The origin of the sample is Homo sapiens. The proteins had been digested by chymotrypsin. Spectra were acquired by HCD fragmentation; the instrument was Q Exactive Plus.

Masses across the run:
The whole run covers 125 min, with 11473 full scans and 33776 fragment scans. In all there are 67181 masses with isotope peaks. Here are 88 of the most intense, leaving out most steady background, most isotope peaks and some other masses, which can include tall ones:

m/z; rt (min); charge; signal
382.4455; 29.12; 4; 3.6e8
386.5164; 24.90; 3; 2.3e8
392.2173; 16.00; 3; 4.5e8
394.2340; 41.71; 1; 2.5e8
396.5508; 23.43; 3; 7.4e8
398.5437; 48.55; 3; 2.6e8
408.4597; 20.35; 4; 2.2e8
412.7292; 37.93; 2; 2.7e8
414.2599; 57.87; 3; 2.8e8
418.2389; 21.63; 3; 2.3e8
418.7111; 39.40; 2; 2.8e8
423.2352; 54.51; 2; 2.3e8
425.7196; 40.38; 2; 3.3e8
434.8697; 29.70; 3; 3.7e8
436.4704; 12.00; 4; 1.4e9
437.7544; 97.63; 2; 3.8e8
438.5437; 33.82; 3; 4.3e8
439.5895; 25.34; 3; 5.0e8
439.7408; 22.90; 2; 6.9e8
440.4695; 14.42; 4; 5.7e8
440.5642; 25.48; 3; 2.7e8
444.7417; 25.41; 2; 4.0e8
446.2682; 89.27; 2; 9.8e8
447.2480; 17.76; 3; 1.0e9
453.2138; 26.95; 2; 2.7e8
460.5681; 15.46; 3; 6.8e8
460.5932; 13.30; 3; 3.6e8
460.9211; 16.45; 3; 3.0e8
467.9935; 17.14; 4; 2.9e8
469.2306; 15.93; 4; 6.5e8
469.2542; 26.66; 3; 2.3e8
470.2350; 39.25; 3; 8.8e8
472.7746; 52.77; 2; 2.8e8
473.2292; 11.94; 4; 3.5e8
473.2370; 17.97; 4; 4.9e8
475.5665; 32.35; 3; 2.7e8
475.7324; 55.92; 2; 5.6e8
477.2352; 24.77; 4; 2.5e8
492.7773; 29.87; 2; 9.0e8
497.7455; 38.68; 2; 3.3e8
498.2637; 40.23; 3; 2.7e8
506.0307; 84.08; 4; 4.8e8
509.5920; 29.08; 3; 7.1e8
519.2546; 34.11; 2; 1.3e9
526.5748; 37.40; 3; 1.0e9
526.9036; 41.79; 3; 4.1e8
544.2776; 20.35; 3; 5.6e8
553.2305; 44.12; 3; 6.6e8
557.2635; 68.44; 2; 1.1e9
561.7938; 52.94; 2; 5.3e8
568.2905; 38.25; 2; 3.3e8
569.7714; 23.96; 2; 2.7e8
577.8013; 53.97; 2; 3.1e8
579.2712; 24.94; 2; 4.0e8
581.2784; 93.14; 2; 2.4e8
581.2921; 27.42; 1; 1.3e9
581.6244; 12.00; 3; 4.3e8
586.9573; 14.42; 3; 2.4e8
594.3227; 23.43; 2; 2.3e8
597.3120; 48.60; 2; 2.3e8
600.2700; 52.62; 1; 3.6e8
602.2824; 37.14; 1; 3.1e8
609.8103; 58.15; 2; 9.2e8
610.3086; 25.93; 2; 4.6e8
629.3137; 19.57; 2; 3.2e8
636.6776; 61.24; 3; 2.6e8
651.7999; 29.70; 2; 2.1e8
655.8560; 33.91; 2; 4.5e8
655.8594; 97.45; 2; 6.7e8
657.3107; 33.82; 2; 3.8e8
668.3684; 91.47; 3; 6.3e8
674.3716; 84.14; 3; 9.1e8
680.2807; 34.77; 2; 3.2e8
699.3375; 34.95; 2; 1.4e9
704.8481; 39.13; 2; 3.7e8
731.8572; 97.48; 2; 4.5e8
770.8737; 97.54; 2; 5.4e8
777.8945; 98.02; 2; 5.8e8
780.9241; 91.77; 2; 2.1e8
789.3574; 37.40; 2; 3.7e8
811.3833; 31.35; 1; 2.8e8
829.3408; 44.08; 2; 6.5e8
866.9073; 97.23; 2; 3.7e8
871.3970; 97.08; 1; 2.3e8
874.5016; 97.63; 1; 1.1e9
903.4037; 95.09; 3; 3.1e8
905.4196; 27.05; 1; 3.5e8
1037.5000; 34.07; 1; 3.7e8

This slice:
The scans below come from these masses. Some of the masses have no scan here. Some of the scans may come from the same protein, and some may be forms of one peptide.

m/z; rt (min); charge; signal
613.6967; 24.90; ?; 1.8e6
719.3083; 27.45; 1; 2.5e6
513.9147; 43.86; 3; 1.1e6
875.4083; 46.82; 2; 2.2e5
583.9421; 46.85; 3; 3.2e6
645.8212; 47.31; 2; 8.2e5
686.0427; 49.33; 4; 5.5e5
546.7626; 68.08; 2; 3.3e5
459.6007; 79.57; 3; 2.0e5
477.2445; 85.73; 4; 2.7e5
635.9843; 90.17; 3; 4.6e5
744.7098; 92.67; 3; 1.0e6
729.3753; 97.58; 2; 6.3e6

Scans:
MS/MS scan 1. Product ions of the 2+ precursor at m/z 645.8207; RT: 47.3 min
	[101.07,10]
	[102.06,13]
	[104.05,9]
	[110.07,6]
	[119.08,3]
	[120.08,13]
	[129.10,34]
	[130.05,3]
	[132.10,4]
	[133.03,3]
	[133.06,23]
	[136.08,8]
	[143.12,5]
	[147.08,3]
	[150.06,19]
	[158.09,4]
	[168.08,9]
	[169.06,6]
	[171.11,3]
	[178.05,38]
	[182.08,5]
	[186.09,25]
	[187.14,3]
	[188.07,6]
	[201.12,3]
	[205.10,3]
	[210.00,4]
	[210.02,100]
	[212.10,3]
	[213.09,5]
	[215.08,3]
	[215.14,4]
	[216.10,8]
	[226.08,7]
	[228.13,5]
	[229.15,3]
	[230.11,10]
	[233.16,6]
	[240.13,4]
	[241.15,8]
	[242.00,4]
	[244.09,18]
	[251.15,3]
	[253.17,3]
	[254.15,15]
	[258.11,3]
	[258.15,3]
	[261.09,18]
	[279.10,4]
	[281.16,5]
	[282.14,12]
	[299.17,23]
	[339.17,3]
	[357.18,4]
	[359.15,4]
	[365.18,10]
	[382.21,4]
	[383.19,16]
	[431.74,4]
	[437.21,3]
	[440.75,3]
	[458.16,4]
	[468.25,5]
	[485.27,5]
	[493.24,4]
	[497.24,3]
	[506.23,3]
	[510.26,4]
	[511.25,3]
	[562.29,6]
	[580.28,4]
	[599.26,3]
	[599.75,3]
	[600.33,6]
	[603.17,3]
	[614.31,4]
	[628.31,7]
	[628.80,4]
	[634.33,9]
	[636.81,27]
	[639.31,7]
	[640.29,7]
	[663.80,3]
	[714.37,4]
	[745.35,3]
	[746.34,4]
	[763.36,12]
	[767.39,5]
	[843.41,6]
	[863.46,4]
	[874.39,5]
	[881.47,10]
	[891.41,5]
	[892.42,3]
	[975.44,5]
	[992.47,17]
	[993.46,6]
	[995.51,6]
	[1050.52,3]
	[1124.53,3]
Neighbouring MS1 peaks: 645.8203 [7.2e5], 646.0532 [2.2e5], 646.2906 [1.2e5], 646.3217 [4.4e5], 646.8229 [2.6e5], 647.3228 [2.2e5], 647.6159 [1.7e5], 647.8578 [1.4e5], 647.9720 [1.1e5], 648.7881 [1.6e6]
Peak identities:
mz,ion
150.06,y1 +M
279.10,y2 +E
506.23,y4 +IN
634.33,y5 +K
763.36,y6 +E
891.41,y7 +Q
992.47,y8 +T
186.09,b2 +QG
299.17,b3 +I
261.09,y2-H2O
745.35,y6-H2O
746.34,y6-NH3
874.39,y7-NH3
437.21,y7-H2O++
975.44,y8-NH3
168.08,b2-H2O
169.06,b2-NH3
281.16,b3-H2O
282.14,b3-NH3
382.21,b4-H2O
383.19,b4-NH3
510.26,b5-H2O
511.25,b5-NH3
639.31,b6-H2O
640.29,b6-NH3
767.39,b7-H2O
881.47,b8-NH3
440.75,b8-H2O++
995.51,b9-NH3
562.29,b10-H2O++
101.07,a1
158.09,a2
636.81,prec-H2O++
339.17,int(INE-H2O)
357.18,int(INE)
359.15,int(TQE)
485.27,int(EKIN)
102.06,E immonium
104.05,M immonium
Proposed peptide: QGITQEKINEM
Match confidence: near certain

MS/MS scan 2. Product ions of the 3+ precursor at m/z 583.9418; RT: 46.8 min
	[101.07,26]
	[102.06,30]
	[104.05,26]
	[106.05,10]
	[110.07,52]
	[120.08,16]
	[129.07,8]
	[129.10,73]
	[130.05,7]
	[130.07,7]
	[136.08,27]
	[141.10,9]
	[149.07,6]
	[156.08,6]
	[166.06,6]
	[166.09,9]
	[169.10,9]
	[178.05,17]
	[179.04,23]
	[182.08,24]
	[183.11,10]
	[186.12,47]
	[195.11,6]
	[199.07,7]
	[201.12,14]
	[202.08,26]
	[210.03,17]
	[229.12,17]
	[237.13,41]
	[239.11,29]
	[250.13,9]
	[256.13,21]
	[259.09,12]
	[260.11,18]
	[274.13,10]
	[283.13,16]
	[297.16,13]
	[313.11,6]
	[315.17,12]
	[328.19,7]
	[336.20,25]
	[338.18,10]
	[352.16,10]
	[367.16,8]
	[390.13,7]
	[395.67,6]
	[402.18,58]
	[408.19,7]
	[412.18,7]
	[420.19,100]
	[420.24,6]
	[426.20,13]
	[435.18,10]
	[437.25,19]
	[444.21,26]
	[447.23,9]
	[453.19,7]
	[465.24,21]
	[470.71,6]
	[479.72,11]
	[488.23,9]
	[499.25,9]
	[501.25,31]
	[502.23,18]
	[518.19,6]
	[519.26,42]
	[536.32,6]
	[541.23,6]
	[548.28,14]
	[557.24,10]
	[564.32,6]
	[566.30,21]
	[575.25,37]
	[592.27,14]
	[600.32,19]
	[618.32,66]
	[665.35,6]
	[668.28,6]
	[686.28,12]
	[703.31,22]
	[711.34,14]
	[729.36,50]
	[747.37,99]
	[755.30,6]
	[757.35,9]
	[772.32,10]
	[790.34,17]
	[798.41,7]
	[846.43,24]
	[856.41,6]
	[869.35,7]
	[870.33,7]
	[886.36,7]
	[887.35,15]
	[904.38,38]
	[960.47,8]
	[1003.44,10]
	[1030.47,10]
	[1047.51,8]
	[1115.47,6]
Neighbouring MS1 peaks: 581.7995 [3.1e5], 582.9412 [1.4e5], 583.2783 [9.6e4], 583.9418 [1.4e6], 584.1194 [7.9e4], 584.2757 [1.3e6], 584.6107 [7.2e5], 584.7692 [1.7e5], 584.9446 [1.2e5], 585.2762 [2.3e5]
Peak identities:
mz,ion
182.08,y1 +Y
283.13,y2 +T
420.19,y3 +H
519.26,y4 +V
618.32,y5 +V
747.37,y6 +E
846.43,y7 +V
960.47,y8 +N
1047.51,y9 +S
186.12,b2 +GK
315.17,b3 +E
444.21,b4 +E
575.25,b5 +M
703.31,b6 +Q
352.16,b6++
790.34,b7 +S
395.67,b7++
904.38,b8 +N
1003.44,b9 +V
502.23,b9++
402.18,y3-H2O
501.25,y4-H2O
600.32,y5-H2O
729.36,y6-H2O
1030.47,y9-NH3
169.10,b2-NH3
297.16,b3-H2O
426.20,b4-H2O
557.24,b5-H2O
686.28,b6-NH3
772.32,b7-H2O
886.36,b8-H2O
887.35,b8-NH3
1115.47,b10-NH3
201.12,int(VE-CO)
202.08,int(SN)
229.12,int(VE)
237.13,int(VH)
239.11,int(HT)
259.09,int(EE)
260.11,int(MQ)
328.19,int(VEV)
336.20,int(VVH)
338.18,int(VHT)
390.13,int(EEM)
437.25,int(VVHT)
465.24,int(EVVH)
518.19,int(EEMQ)
101.07,Q immonium
102.06,E immonium
104.05,M immonium
110.07,H immonium
136.08,Y immonium
Proposed peptide: GKEEMQSNVEVVHTY
Match confidence: near certain

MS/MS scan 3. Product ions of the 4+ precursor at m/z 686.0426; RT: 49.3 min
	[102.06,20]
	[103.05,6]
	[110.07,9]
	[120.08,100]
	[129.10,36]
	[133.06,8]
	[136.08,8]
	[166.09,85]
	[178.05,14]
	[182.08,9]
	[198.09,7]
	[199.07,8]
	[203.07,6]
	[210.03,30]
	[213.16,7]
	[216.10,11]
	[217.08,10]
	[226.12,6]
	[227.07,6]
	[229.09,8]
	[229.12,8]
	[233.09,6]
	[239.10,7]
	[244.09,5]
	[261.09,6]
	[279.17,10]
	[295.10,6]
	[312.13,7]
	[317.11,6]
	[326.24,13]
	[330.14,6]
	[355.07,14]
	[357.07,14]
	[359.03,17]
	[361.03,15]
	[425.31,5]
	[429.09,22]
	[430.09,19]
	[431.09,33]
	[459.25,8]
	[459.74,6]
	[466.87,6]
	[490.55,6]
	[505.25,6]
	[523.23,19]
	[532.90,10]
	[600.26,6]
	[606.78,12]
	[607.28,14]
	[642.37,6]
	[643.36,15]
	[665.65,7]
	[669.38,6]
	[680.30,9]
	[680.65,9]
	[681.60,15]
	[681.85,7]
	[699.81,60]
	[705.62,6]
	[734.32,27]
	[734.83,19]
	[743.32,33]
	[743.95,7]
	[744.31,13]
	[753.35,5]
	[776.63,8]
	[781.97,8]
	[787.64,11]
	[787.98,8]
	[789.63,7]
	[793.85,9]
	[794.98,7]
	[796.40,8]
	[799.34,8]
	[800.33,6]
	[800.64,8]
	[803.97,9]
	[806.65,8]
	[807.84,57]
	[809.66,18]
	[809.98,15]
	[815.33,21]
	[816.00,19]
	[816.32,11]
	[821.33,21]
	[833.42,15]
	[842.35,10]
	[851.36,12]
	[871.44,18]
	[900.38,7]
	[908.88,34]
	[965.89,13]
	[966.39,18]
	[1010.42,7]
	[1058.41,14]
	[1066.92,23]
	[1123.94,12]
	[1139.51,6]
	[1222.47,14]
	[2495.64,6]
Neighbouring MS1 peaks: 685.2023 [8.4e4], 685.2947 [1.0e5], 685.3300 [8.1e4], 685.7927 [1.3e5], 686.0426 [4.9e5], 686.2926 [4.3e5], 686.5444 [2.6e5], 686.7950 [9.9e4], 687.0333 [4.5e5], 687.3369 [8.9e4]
Peak identities:
mz,ion
166.09,y1 +F
279.17,y2 +I
523.23,b5
743.32,b7 +YG
606.78,b11++
699.81,b13++ +AD
466.87,b13+++
807.84,b15++ +SE
851.36,b16++ +S
908.88,b17++ +D
965.89,b18++ +N
1066.92,b20++ +SD
1123.94,b21++ +N
787.64,b22+++ +N
821.33,b23+++ +T
734.32,b14-H2O++
734.83,b14-NH3++
799.34,b15-NH3++
842.35,b16-H2O++
900.38,b17-NH3++
1058.41,b20-NH3++
1222.47,b23-H2O++
198.09,int(NT-H2O)
199.07,int(TD-H2O)
203.07,int(DS)
216.10,int(NT)
217.08,int(TD)
229.09,int(NN)
312.13,int(NNT-H2O)
317.11,int(SDN)
330.14,int(NNT)
102.06,E immonium
110.07,H immonium
120.08,F immonium
136.08,Y immonium
607.28,b11++ M+1
966.39,b18++ M+1
Proposed peptide: GGHRDYGPRTDADSESDNSDNNTIF isolated at M+1
Match confidence: near certain

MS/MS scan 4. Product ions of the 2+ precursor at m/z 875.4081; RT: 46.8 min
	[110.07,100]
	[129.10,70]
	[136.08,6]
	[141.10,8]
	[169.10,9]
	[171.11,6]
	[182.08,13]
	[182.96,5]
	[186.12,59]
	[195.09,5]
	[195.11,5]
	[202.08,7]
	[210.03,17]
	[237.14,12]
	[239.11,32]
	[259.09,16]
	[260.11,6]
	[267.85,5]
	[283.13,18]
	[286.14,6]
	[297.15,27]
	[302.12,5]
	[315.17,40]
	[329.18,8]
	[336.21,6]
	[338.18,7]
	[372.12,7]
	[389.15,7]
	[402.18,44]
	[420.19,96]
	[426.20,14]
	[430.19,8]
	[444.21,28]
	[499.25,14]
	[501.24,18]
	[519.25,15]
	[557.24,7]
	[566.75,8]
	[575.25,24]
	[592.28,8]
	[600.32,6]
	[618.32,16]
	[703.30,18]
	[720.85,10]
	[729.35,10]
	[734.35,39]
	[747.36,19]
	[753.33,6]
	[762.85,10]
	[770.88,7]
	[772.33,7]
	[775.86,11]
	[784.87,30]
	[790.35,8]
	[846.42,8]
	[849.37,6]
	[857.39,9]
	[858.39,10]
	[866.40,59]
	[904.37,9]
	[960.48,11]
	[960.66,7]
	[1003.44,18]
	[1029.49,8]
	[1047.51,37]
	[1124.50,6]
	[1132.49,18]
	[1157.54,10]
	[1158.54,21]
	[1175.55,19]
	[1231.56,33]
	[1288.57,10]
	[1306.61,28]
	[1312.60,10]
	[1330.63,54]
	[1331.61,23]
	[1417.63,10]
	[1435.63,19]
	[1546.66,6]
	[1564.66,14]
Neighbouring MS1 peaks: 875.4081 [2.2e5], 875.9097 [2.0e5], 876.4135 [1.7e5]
The same neutral mass as scan 2, at another charge and at about the same time. Recurring here: scan 2's y2, y3, y4, y5, y6, y7, y8 and y9.
Peak identities:
mz,ion
182.08,y1 +Y
283.13,y2 +T
420.19,y3 +H
519.25,y4 +V
618.32,y5 +V
747.36,y6 +E
846.42,y7 +V
960.48,y8 +N
1047.51,y9 +S
1175.55,y10 +Q
1306.61,y11 +M
1435.63,y12 +E
1564.66,y13 +E
186.12,b2 +GK
315.17,b3 +E
444.21,b4 +E
575.25,b5 +M
703.30,b6 +Q
790.35,b7 +S
904.37,b8 +N
1003.44,b9 +V
1132.49,b10 +E
566.75,b10++
1231.56,b11 +V
1330.63,b12 +V
734.35,b13++ +H
784.87,b14++ +T
402.18,y3-H2O
501.24,y4-H2O
600.32,y5-H2O
729.35,y6-H2O
1029.49,y9-H2O
1157.54,y10-H2O
1158.54,y10-NH3
1288.57,y11-H2O
1417.63,y12-H2O
1546.66,y13-H2O
169.10,b2-NH3
297.15,b3-H2O
426.20,b4-H2O
557.24,b5-H2O
772.33,b7-H2O
1312.60,b12-H2O
775.86,b14-H2O++
866.40,prec-H2O++
202.08,int(SN)
237.14,int(VH)
239.11,int(HT)
259.09,int(EE)
260.11,int(MQ)
338.18,int(VHT)
430.19,int(SNVE)
110.07,H immonium
136.08,Y immonium
Proposed peptide: GKEEMQSNVEVVHTY
Match confidence: near certain

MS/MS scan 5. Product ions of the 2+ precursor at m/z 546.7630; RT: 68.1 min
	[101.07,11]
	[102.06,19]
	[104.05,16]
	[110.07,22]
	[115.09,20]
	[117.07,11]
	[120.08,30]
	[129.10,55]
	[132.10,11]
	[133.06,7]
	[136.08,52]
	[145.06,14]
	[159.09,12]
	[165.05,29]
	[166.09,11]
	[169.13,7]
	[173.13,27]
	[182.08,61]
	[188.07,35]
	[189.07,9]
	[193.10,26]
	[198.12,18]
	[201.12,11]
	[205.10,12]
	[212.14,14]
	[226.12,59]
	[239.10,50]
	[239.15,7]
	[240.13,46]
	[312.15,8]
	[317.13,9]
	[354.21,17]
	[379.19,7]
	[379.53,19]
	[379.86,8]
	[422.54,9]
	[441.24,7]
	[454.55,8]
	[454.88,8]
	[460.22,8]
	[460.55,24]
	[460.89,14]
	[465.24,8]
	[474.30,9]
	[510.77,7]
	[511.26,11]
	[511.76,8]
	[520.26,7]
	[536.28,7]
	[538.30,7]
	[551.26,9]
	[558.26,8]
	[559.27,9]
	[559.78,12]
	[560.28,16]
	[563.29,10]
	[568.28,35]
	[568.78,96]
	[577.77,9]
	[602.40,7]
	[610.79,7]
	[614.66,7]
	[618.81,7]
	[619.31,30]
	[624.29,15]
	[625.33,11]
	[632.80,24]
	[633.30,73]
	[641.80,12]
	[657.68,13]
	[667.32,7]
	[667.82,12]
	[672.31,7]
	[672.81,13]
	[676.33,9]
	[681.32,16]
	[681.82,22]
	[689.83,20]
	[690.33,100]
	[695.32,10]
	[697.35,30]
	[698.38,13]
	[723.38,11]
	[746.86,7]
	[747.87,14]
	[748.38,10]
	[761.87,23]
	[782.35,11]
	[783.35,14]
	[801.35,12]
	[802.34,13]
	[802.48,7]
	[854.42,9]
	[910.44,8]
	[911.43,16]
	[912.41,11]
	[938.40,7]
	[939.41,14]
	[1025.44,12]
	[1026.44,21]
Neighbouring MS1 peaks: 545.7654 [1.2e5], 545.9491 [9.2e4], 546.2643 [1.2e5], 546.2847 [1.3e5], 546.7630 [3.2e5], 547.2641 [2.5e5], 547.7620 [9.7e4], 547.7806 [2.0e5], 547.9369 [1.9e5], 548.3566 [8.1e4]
Peak identities:
mz,ion
182.08,y1 +Y
239.10,y2 +G
801.35,y7
538.30,b4
723.38,b6 +QG
854.42,b7 +M
911.43,b8 +G
101.07,Q immonium
104.05,M immonium
120.08,F immonium
136.08,Y immonium
Proposed peptide: KYFVQGMGY
Match confidence: likely

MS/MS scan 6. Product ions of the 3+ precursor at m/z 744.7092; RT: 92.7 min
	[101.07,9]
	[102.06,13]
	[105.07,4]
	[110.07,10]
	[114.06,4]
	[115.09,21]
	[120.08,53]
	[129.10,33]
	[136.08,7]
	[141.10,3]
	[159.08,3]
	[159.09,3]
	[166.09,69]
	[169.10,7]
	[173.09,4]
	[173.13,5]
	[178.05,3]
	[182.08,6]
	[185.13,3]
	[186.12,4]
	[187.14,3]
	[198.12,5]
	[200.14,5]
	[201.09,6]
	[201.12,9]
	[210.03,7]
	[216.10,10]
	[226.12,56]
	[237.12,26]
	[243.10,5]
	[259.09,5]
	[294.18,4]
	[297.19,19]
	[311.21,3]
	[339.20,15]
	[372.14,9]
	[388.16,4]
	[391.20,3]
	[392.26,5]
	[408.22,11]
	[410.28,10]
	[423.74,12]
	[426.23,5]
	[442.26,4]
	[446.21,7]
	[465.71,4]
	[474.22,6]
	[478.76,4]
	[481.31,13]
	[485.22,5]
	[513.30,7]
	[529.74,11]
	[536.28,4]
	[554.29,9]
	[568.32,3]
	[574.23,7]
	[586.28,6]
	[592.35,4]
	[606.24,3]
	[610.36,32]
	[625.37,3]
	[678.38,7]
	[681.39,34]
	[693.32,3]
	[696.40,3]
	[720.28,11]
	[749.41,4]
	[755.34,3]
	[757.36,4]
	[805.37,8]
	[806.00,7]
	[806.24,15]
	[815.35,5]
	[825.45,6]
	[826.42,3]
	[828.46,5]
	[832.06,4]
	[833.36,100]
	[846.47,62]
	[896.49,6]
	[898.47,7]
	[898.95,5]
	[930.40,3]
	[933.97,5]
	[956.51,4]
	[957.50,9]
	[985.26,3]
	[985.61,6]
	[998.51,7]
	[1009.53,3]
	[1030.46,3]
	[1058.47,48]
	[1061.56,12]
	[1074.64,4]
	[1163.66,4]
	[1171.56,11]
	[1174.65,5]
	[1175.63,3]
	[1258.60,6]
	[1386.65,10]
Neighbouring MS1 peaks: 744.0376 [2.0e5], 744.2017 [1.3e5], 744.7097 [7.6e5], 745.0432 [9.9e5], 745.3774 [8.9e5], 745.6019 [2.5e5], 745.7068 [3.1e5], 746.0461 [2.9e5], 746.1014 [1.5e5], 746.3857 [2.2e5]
Peak identities:
mz,ion
166.09,y1 +F
237.12,y2 +A
678.38,y6
749.41,y7 +A
846.47,y8 +P
423.74,y8++
1061.56,y10 +SQ
1174.65,y11 +I
446.21,b4
606.24,b5 +C[Carbamidomethyl]
720.28,b7 +GG
833.36,b8 +L
930.40,b9 +P
465.71,b9++
1058.47,b10 +Q
529.74,b10++
1171.56,b11 +I
586.28,b11++
1258.60,b12 +S
1386.65,b13 +Q
898.47,b17++
933.97,b18++ +A
998.51,b19++ +E
828.46,y8-H2O
956.51,y9-H2O
957.50,y9-NH3
478.76,y9-H2O++
815.35,b8-H2O
805.37,a8
141.10,int(PA-CO)
169.10,int(PA)
173.09,int(AE-CO)
173.13,int(IS-CO)
185.13,int(LA)
198.12,int(PQ-CO)
200.14,int(AK)
201.09,int(AE)
201.12,int(IS)
216.10,int(SQ)
226.12,int(PQ)
297.19,int(PAK)
339.20,int(LPQ)
388.16,int(C[Carbamidomethyl]GGL)
410.28,int(PAKL)
426.23,int(PQIS)
442.26,int(KLAE)
481.31,int(PAKLA)
554.29,int(PQISQ)
610.36,int(PAKLAE)
101.07,Q immonium
102.06,E immonium
120.08,F immonium
Proposed peptide: KMADC[Carbamidomethyl]GGLPQISQPAKLAEAF
Match confidence: near certain

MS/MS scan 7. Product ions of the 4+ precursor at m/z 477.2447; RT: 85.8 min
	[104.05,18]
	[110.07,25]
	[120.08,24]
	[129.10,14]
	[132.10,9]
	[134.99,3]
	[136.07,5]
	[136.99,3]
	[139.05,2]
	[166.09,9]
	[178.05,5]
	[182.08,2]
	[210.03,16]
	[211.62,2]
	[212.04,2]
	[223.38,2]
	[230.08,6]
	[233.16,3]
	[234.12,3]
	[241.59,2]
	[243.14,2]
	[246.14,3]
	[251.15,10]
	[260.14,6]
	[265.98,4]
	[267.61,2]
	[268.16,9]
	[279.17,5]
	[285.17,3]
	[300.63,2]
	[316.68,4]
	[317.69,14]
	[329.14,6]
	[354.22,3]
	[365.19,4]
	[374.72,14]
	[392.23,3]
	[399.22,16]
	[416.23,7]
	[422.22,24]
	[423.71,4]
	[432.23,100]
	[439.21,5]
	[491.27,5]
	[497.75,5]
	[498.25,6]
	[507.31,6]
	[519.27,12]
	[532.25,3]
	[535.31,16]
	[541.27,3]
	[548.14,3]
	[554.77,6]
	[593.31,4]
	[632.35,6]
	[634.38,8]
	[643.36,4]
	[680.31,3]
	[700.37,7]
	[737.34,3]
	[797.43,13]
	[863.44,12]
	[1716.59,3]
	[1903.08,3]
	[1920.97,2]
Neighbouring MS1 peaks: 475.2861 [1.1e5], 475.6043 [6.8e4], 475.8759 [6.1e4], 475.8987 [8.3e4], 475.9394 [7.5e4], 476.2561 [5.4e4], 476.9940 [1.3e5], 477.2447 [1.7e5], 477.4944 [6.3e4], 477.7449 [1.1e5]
Peak identities:
mz,ion
166.09,y1 +F
279.17,y2 +L
416.23,y3 +H
643.36,y5 +NL
700.37,y6 +G
797.43,y7 +P
399.22,y7++
285.17,b2 +RQ
422.22,b3 +H
211.62,b3++
535.31,b4 +I
268.16,b4++
634.38,b5 +V
317.69,b5++
374.72,b6++ +N
863.44,b7 +D
432.23,b7++
497.75,b8++ +M
554.77,b9++ +N
423.71,b7-NH3++
680.31,b12-NH3++
507.31,a4
230.08,int(ND)
251.15,int(HI)
329.14,int(VND)
365.19,int(NLH)
519.27,int(PGNLH)
632.35,int(PGNLHL)
104.05,M immonium
110.07,H immonium
120.08,F immonium
498.25,b8++ M+1
Proposed peptide: RQHIVNDMNPGNLHLF isolated at M+1
Match confidence: near certain

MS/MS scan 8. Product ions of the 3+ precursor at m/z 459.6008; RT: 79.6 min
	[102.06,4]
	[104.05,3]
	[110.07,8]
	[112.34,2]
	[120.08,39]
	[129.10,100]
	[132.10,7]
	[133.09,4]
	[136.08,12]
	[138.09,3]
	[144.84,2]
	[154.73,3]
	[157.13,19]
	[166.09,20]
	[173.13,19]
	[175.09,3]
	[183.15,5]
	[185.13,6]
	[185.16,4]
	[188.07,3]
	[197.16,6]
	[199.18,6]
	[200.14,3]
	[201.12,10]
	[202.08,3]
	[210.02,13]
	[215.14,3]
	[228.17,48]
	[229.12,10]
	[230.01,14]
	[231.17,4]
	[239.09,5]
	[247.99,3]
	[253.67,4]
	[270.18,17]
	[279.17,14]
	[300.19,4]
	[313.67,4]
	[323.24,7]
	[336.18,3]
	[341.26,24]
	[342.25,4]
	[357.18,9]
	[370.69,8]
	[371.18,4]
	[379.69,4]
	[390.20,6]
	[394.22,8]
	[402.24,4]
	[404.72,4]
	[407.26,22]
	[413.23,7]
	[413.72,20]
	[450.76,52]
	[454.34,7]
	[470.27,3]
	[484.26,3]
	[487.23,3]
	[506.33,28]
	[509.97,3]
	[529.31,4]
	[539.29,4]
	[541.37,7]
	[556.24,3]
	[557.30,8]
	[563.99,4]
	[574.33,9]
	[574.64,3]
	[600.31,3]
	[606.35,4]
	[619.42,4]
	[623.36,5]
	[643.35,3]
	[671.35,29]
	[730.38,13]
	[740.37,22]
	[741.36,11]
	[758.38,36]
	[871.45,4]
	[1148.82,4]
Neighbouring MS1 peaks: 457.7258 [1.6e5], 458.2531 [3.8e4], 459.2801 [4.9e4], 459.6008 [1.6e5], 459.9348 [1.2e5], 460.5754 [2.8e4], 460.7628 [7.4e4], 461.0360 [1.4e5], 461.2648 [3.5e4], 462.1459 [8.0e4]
Peak identities:
mz,ion
166.09,y1 +F
279.17,y2 +I
407.26,y3 +K
506.33,y4 +V
253.67,y4++
619.42,y5 +I
185.13,b2 +AI
470.27,b4 +RE
557.30,b5 +S
671.35,b6 +N
336.18,b6++
758.38,b7 +S
379.69,b7++
606.35,b11++
402.24,y7-NH3++
539.29,b5-H2O
740.37,b7-H2O
370.69,b7-H2O++
371.18,b7-NH3++
157.13,a2
529.31,a5
643.35,a6
730.38,a7
300.19,int(SIV)
341.26,int(IVK)
454.34,int(IVKI)
487.23,int(RESN)
102.06,E immonium
120.08,F immonium
Proposed peptide: AIRESNSIVKIF
Match confidence: near certain

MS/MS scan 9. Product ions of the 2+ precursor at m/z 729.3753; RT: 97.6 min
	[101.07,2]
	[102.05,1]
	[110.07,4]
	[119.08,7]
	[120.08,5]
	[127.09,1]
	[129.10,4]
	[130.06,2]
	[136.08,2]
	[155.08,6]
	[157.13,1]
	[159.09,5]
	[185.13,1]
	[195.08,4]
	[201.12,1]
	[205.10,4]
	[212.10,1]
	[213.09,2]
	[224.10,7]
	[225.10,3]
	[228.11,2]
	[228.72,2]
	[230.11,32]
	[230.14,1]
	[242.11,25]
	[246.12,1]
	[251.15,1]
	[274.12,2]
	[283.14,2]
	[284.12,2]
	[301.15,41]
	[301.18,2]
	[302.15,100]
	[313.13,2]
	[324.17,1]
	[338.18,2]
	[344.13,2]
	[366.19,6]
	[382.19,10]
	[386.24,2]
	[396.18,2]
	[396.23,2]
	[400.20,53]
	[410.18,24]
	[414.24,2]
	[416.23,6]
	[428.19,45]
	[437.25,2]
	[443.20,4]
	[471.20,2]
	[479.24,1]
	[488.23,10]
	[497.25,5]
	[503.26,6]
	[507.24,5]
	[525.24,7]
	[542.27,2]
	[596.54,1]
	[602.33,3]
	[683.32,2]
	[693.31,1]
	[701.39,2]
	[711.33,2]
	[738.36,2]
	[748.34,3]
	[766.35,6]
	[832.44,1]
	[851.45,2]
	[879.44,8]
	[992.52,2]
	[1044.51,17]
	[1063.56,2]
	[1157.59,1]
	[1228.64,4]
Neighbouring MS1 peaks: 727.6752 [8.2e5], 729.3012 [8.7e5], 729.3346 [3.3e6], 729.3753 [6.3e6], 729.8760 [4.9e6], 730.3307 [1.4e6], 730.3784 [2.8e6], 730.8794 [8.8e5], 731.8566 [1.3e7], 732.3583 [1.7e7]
Peak identities:
mz,ion
416.23,y3 +HLF
503.26,y4 +S
602.33,y5 +V
701.39,y6 +V
832.44,y7 +M
1044.51,y9 +PD
1157.59,y10 +L
1228.64,y11 +A
230.11,b2 +TQ
301.15,b3 +A
414.24,b4 +L
212.10,b2-H2O
213.09,b2-NH3
283.14,b3-H2O
284.12,b3-NH3
396.23,b4-H2O
386.24,a4
324.17,int(VSH)
338.18,int(SHL)
344.13,int(PDM)
437.25,int(VSHL)
542.27,int(PDMVV)
101.07,Q immonium
110.07,H immonium
120.08,F immonium
Proposed peptide: TQALPDMVVSHLF
Match confidence: near certain

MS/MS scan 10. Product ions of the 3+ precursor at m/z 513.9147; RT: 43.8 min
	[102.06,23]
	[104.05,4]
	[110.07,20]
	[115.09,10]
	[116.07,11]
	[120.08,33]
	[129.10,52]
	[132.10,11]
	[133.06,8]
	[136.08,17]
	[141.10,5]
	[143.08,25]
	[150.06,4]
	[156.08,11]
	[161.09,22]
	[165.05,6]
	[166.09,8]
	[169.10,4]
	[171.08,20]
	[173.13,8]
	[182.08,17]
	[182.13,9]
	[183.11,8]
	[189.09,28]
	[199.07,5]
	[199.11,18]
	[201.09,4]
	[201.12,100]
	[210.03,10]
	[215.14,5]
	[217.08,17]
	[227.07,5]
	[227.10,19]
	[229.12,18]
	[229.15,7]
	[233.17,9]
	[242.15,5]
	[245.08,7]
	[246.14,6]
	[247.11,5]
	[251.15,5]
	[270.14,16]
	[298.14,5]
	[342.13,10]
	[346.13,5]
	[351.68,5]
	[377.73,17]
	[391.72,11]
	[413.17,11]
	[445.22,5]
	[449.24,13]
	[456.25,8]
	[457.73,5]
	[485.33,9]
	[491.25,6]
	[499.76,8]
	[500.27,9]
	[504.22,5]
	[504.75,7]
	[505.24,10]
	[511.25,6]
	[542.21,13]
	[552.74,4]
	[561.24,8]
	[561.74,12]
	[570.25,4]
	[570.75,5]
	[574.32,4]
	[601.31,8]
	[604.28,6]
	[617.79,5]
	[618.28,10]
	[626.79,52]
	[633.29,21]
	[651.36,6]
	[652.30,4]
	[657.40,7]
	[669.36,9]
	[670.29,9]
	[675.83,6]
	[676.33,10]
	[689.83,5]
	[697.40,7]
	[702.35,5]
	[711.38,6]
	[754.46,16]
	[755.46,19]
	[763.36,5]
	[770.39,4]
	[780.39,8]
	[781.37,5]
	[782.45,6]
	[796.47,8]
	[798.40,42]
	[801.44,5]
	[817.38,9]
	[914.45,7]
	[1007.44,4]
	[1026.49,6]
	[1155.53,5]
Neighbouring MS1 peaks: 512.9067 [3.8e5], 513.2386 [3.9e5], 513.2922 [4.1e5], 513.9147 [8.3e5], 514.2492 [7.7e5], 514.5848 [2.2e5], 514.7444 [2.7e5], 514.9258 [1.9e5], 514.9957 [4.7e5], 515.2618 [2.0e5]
Peak identities:
mz,ion
132.10,y1 +L
246.14,y2 +N
574.32,y5 +KAE
711.38,y6 +H
1026.49,y9 +DAE
1155.53,y10 +E
626.79,y11++ +P
676.33,y12++ +V
189.09,b2 +ST
229.12,y2-NH3
504.75,y9-H2O++
617.79,y11-H2O++
618.28,y11-NH3++
171.08,b2-H2O
270.14,b3-H2O
161.09,a2
342.13,int(PED)
413.17,int(PEDA)
542.21,int(PEDAE)
102.06,E immonium
110.07,H immonium
Proposed peptide: STVPEDAEHKAENL
Match confidence: near certain

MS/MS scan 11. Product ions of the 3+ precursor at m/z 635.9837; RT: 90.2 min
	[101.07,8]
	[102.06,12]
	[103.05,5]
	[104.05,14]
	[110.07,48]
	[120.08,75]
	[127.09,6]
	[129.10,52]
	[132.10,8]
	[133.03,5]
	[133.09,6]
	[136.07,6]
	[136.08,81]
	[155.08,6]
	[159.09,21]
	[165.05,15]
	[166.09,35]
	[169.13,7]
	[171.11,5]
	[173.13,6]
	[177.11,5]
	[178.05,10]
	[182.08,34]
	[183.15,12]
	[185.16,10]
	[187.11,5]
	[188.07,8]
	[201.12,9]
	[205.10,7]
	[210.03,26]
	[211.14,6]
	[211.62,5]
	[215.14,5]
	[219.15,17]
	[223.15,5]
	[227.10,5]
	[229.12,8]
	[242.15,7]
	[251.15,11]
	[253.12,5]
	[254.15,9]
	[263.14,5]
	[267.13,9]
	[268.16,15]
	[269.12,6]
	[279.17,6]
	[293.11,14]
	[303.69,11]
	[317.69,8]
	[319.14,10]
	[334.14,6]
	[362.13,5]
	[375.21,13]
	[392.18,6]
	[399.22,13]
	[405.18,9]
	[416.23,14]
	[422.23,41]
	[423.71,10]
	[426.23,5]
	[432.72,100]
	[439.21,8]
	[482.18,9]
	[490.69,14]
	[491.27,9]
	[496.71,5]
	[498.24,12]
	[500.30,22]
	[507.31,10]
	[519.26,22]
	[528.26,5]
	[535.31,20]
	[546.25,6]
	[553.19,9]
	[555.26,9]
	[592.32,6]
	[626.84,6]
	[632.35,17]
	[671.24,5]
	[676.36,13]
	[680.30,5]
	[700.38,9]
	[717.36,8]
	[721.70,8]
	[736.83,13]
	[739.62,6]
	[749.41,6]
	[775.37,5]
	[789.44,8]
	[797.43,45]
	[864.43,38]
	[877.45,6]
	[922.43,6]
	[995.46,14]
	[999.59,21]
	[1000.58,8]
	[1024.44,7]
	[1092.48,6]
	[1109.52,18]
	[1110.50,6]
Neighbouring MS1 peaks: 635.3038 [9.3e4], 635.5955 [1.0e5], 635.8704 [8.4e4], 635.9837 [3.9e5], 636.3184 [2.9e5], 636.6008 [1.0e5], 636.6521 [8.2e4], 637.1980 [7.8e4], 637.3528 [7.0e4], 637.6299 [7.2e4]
Peak identities:
mz,ion
166.09,y1 +F
279.17,y2 +L
416.23,y3 +H
700.38,y6 +GNL
797.43,y7 +P
399.22,y7++
422.23,b3 +RQH
211.62,b3++
535.31,b4 +I
268.16,b4++
317.69,b5++ +V
749.41,b6 +N[Deamidated]
375.21,b6++
864.43,b7 +D
432.72,b7++
995.46,b8 +M
498.24,b8++
1109.52,b9 +N
555.26,b9++
423.71,b7-H2O++
1092.48,b9-NH3
546.25,b9-H2O++
507.31,a4
127.09,int(PG-CO)
155.08,int(PG)
223.15,int(HI-CO)
251.15,int(HI)
269.12,int(NPG)
519.26,int(PGNLH)
632.35,int(PGNLHL)
101.07,Q immonium
104.05,M immonium
110.07,H immonium
120.08,F immonium
Proposed peptide: RQHIVN[Deamidated]DMNPGNLHLF
Match confidence: near certain

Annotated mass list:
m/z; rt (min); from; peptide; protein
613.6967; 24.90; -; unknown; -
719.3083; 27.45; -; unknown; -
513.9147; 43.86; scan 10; STVPEDAEHKAENL; DOCK10
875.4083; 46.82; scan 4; GKEEMQSNVEVVHTY; NDRG1
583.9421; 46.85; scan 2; GKEEMQSNVEVVHTY; NDRG1
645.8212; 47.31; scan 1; QGITQEKINEM; PPP1R16B (or a close relative)
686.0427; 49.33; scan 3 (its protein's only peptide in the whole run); GGHRDYGPRTDADSESDNSDNNTIF isolated at M+1; TAF15 (rests on one peptide)
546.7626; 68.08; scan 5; KYFVQGMGY (uncertain); NDRG1, if the peptide is right
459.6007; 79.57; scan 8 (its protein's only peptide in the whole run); AIRESNSIVKIF; COPB2 (rests on one peptide)
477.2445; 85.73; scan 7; RQHIVNDMNPGNLHLF isolated at M+1; NDRG1
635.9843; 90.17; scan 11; RQHIVN[Deamidated]DMNPGNLHLF; NDRG1
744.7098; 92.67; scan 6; KMADC[Carbamidomethyl]GGLPQISQPAKLAEAF; NDRG1
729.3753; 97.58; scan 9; TQALPDMVVSHLF; NDRG1

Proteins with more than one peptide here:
- Scans 2, 4, 6, 7, 9 and 11: 4 peptides of Protein NDRG1 (NDRG1, Q92597). These scans cover residues 184-227 and 285-305 of its 394 residues. Scan 5 may belong here too.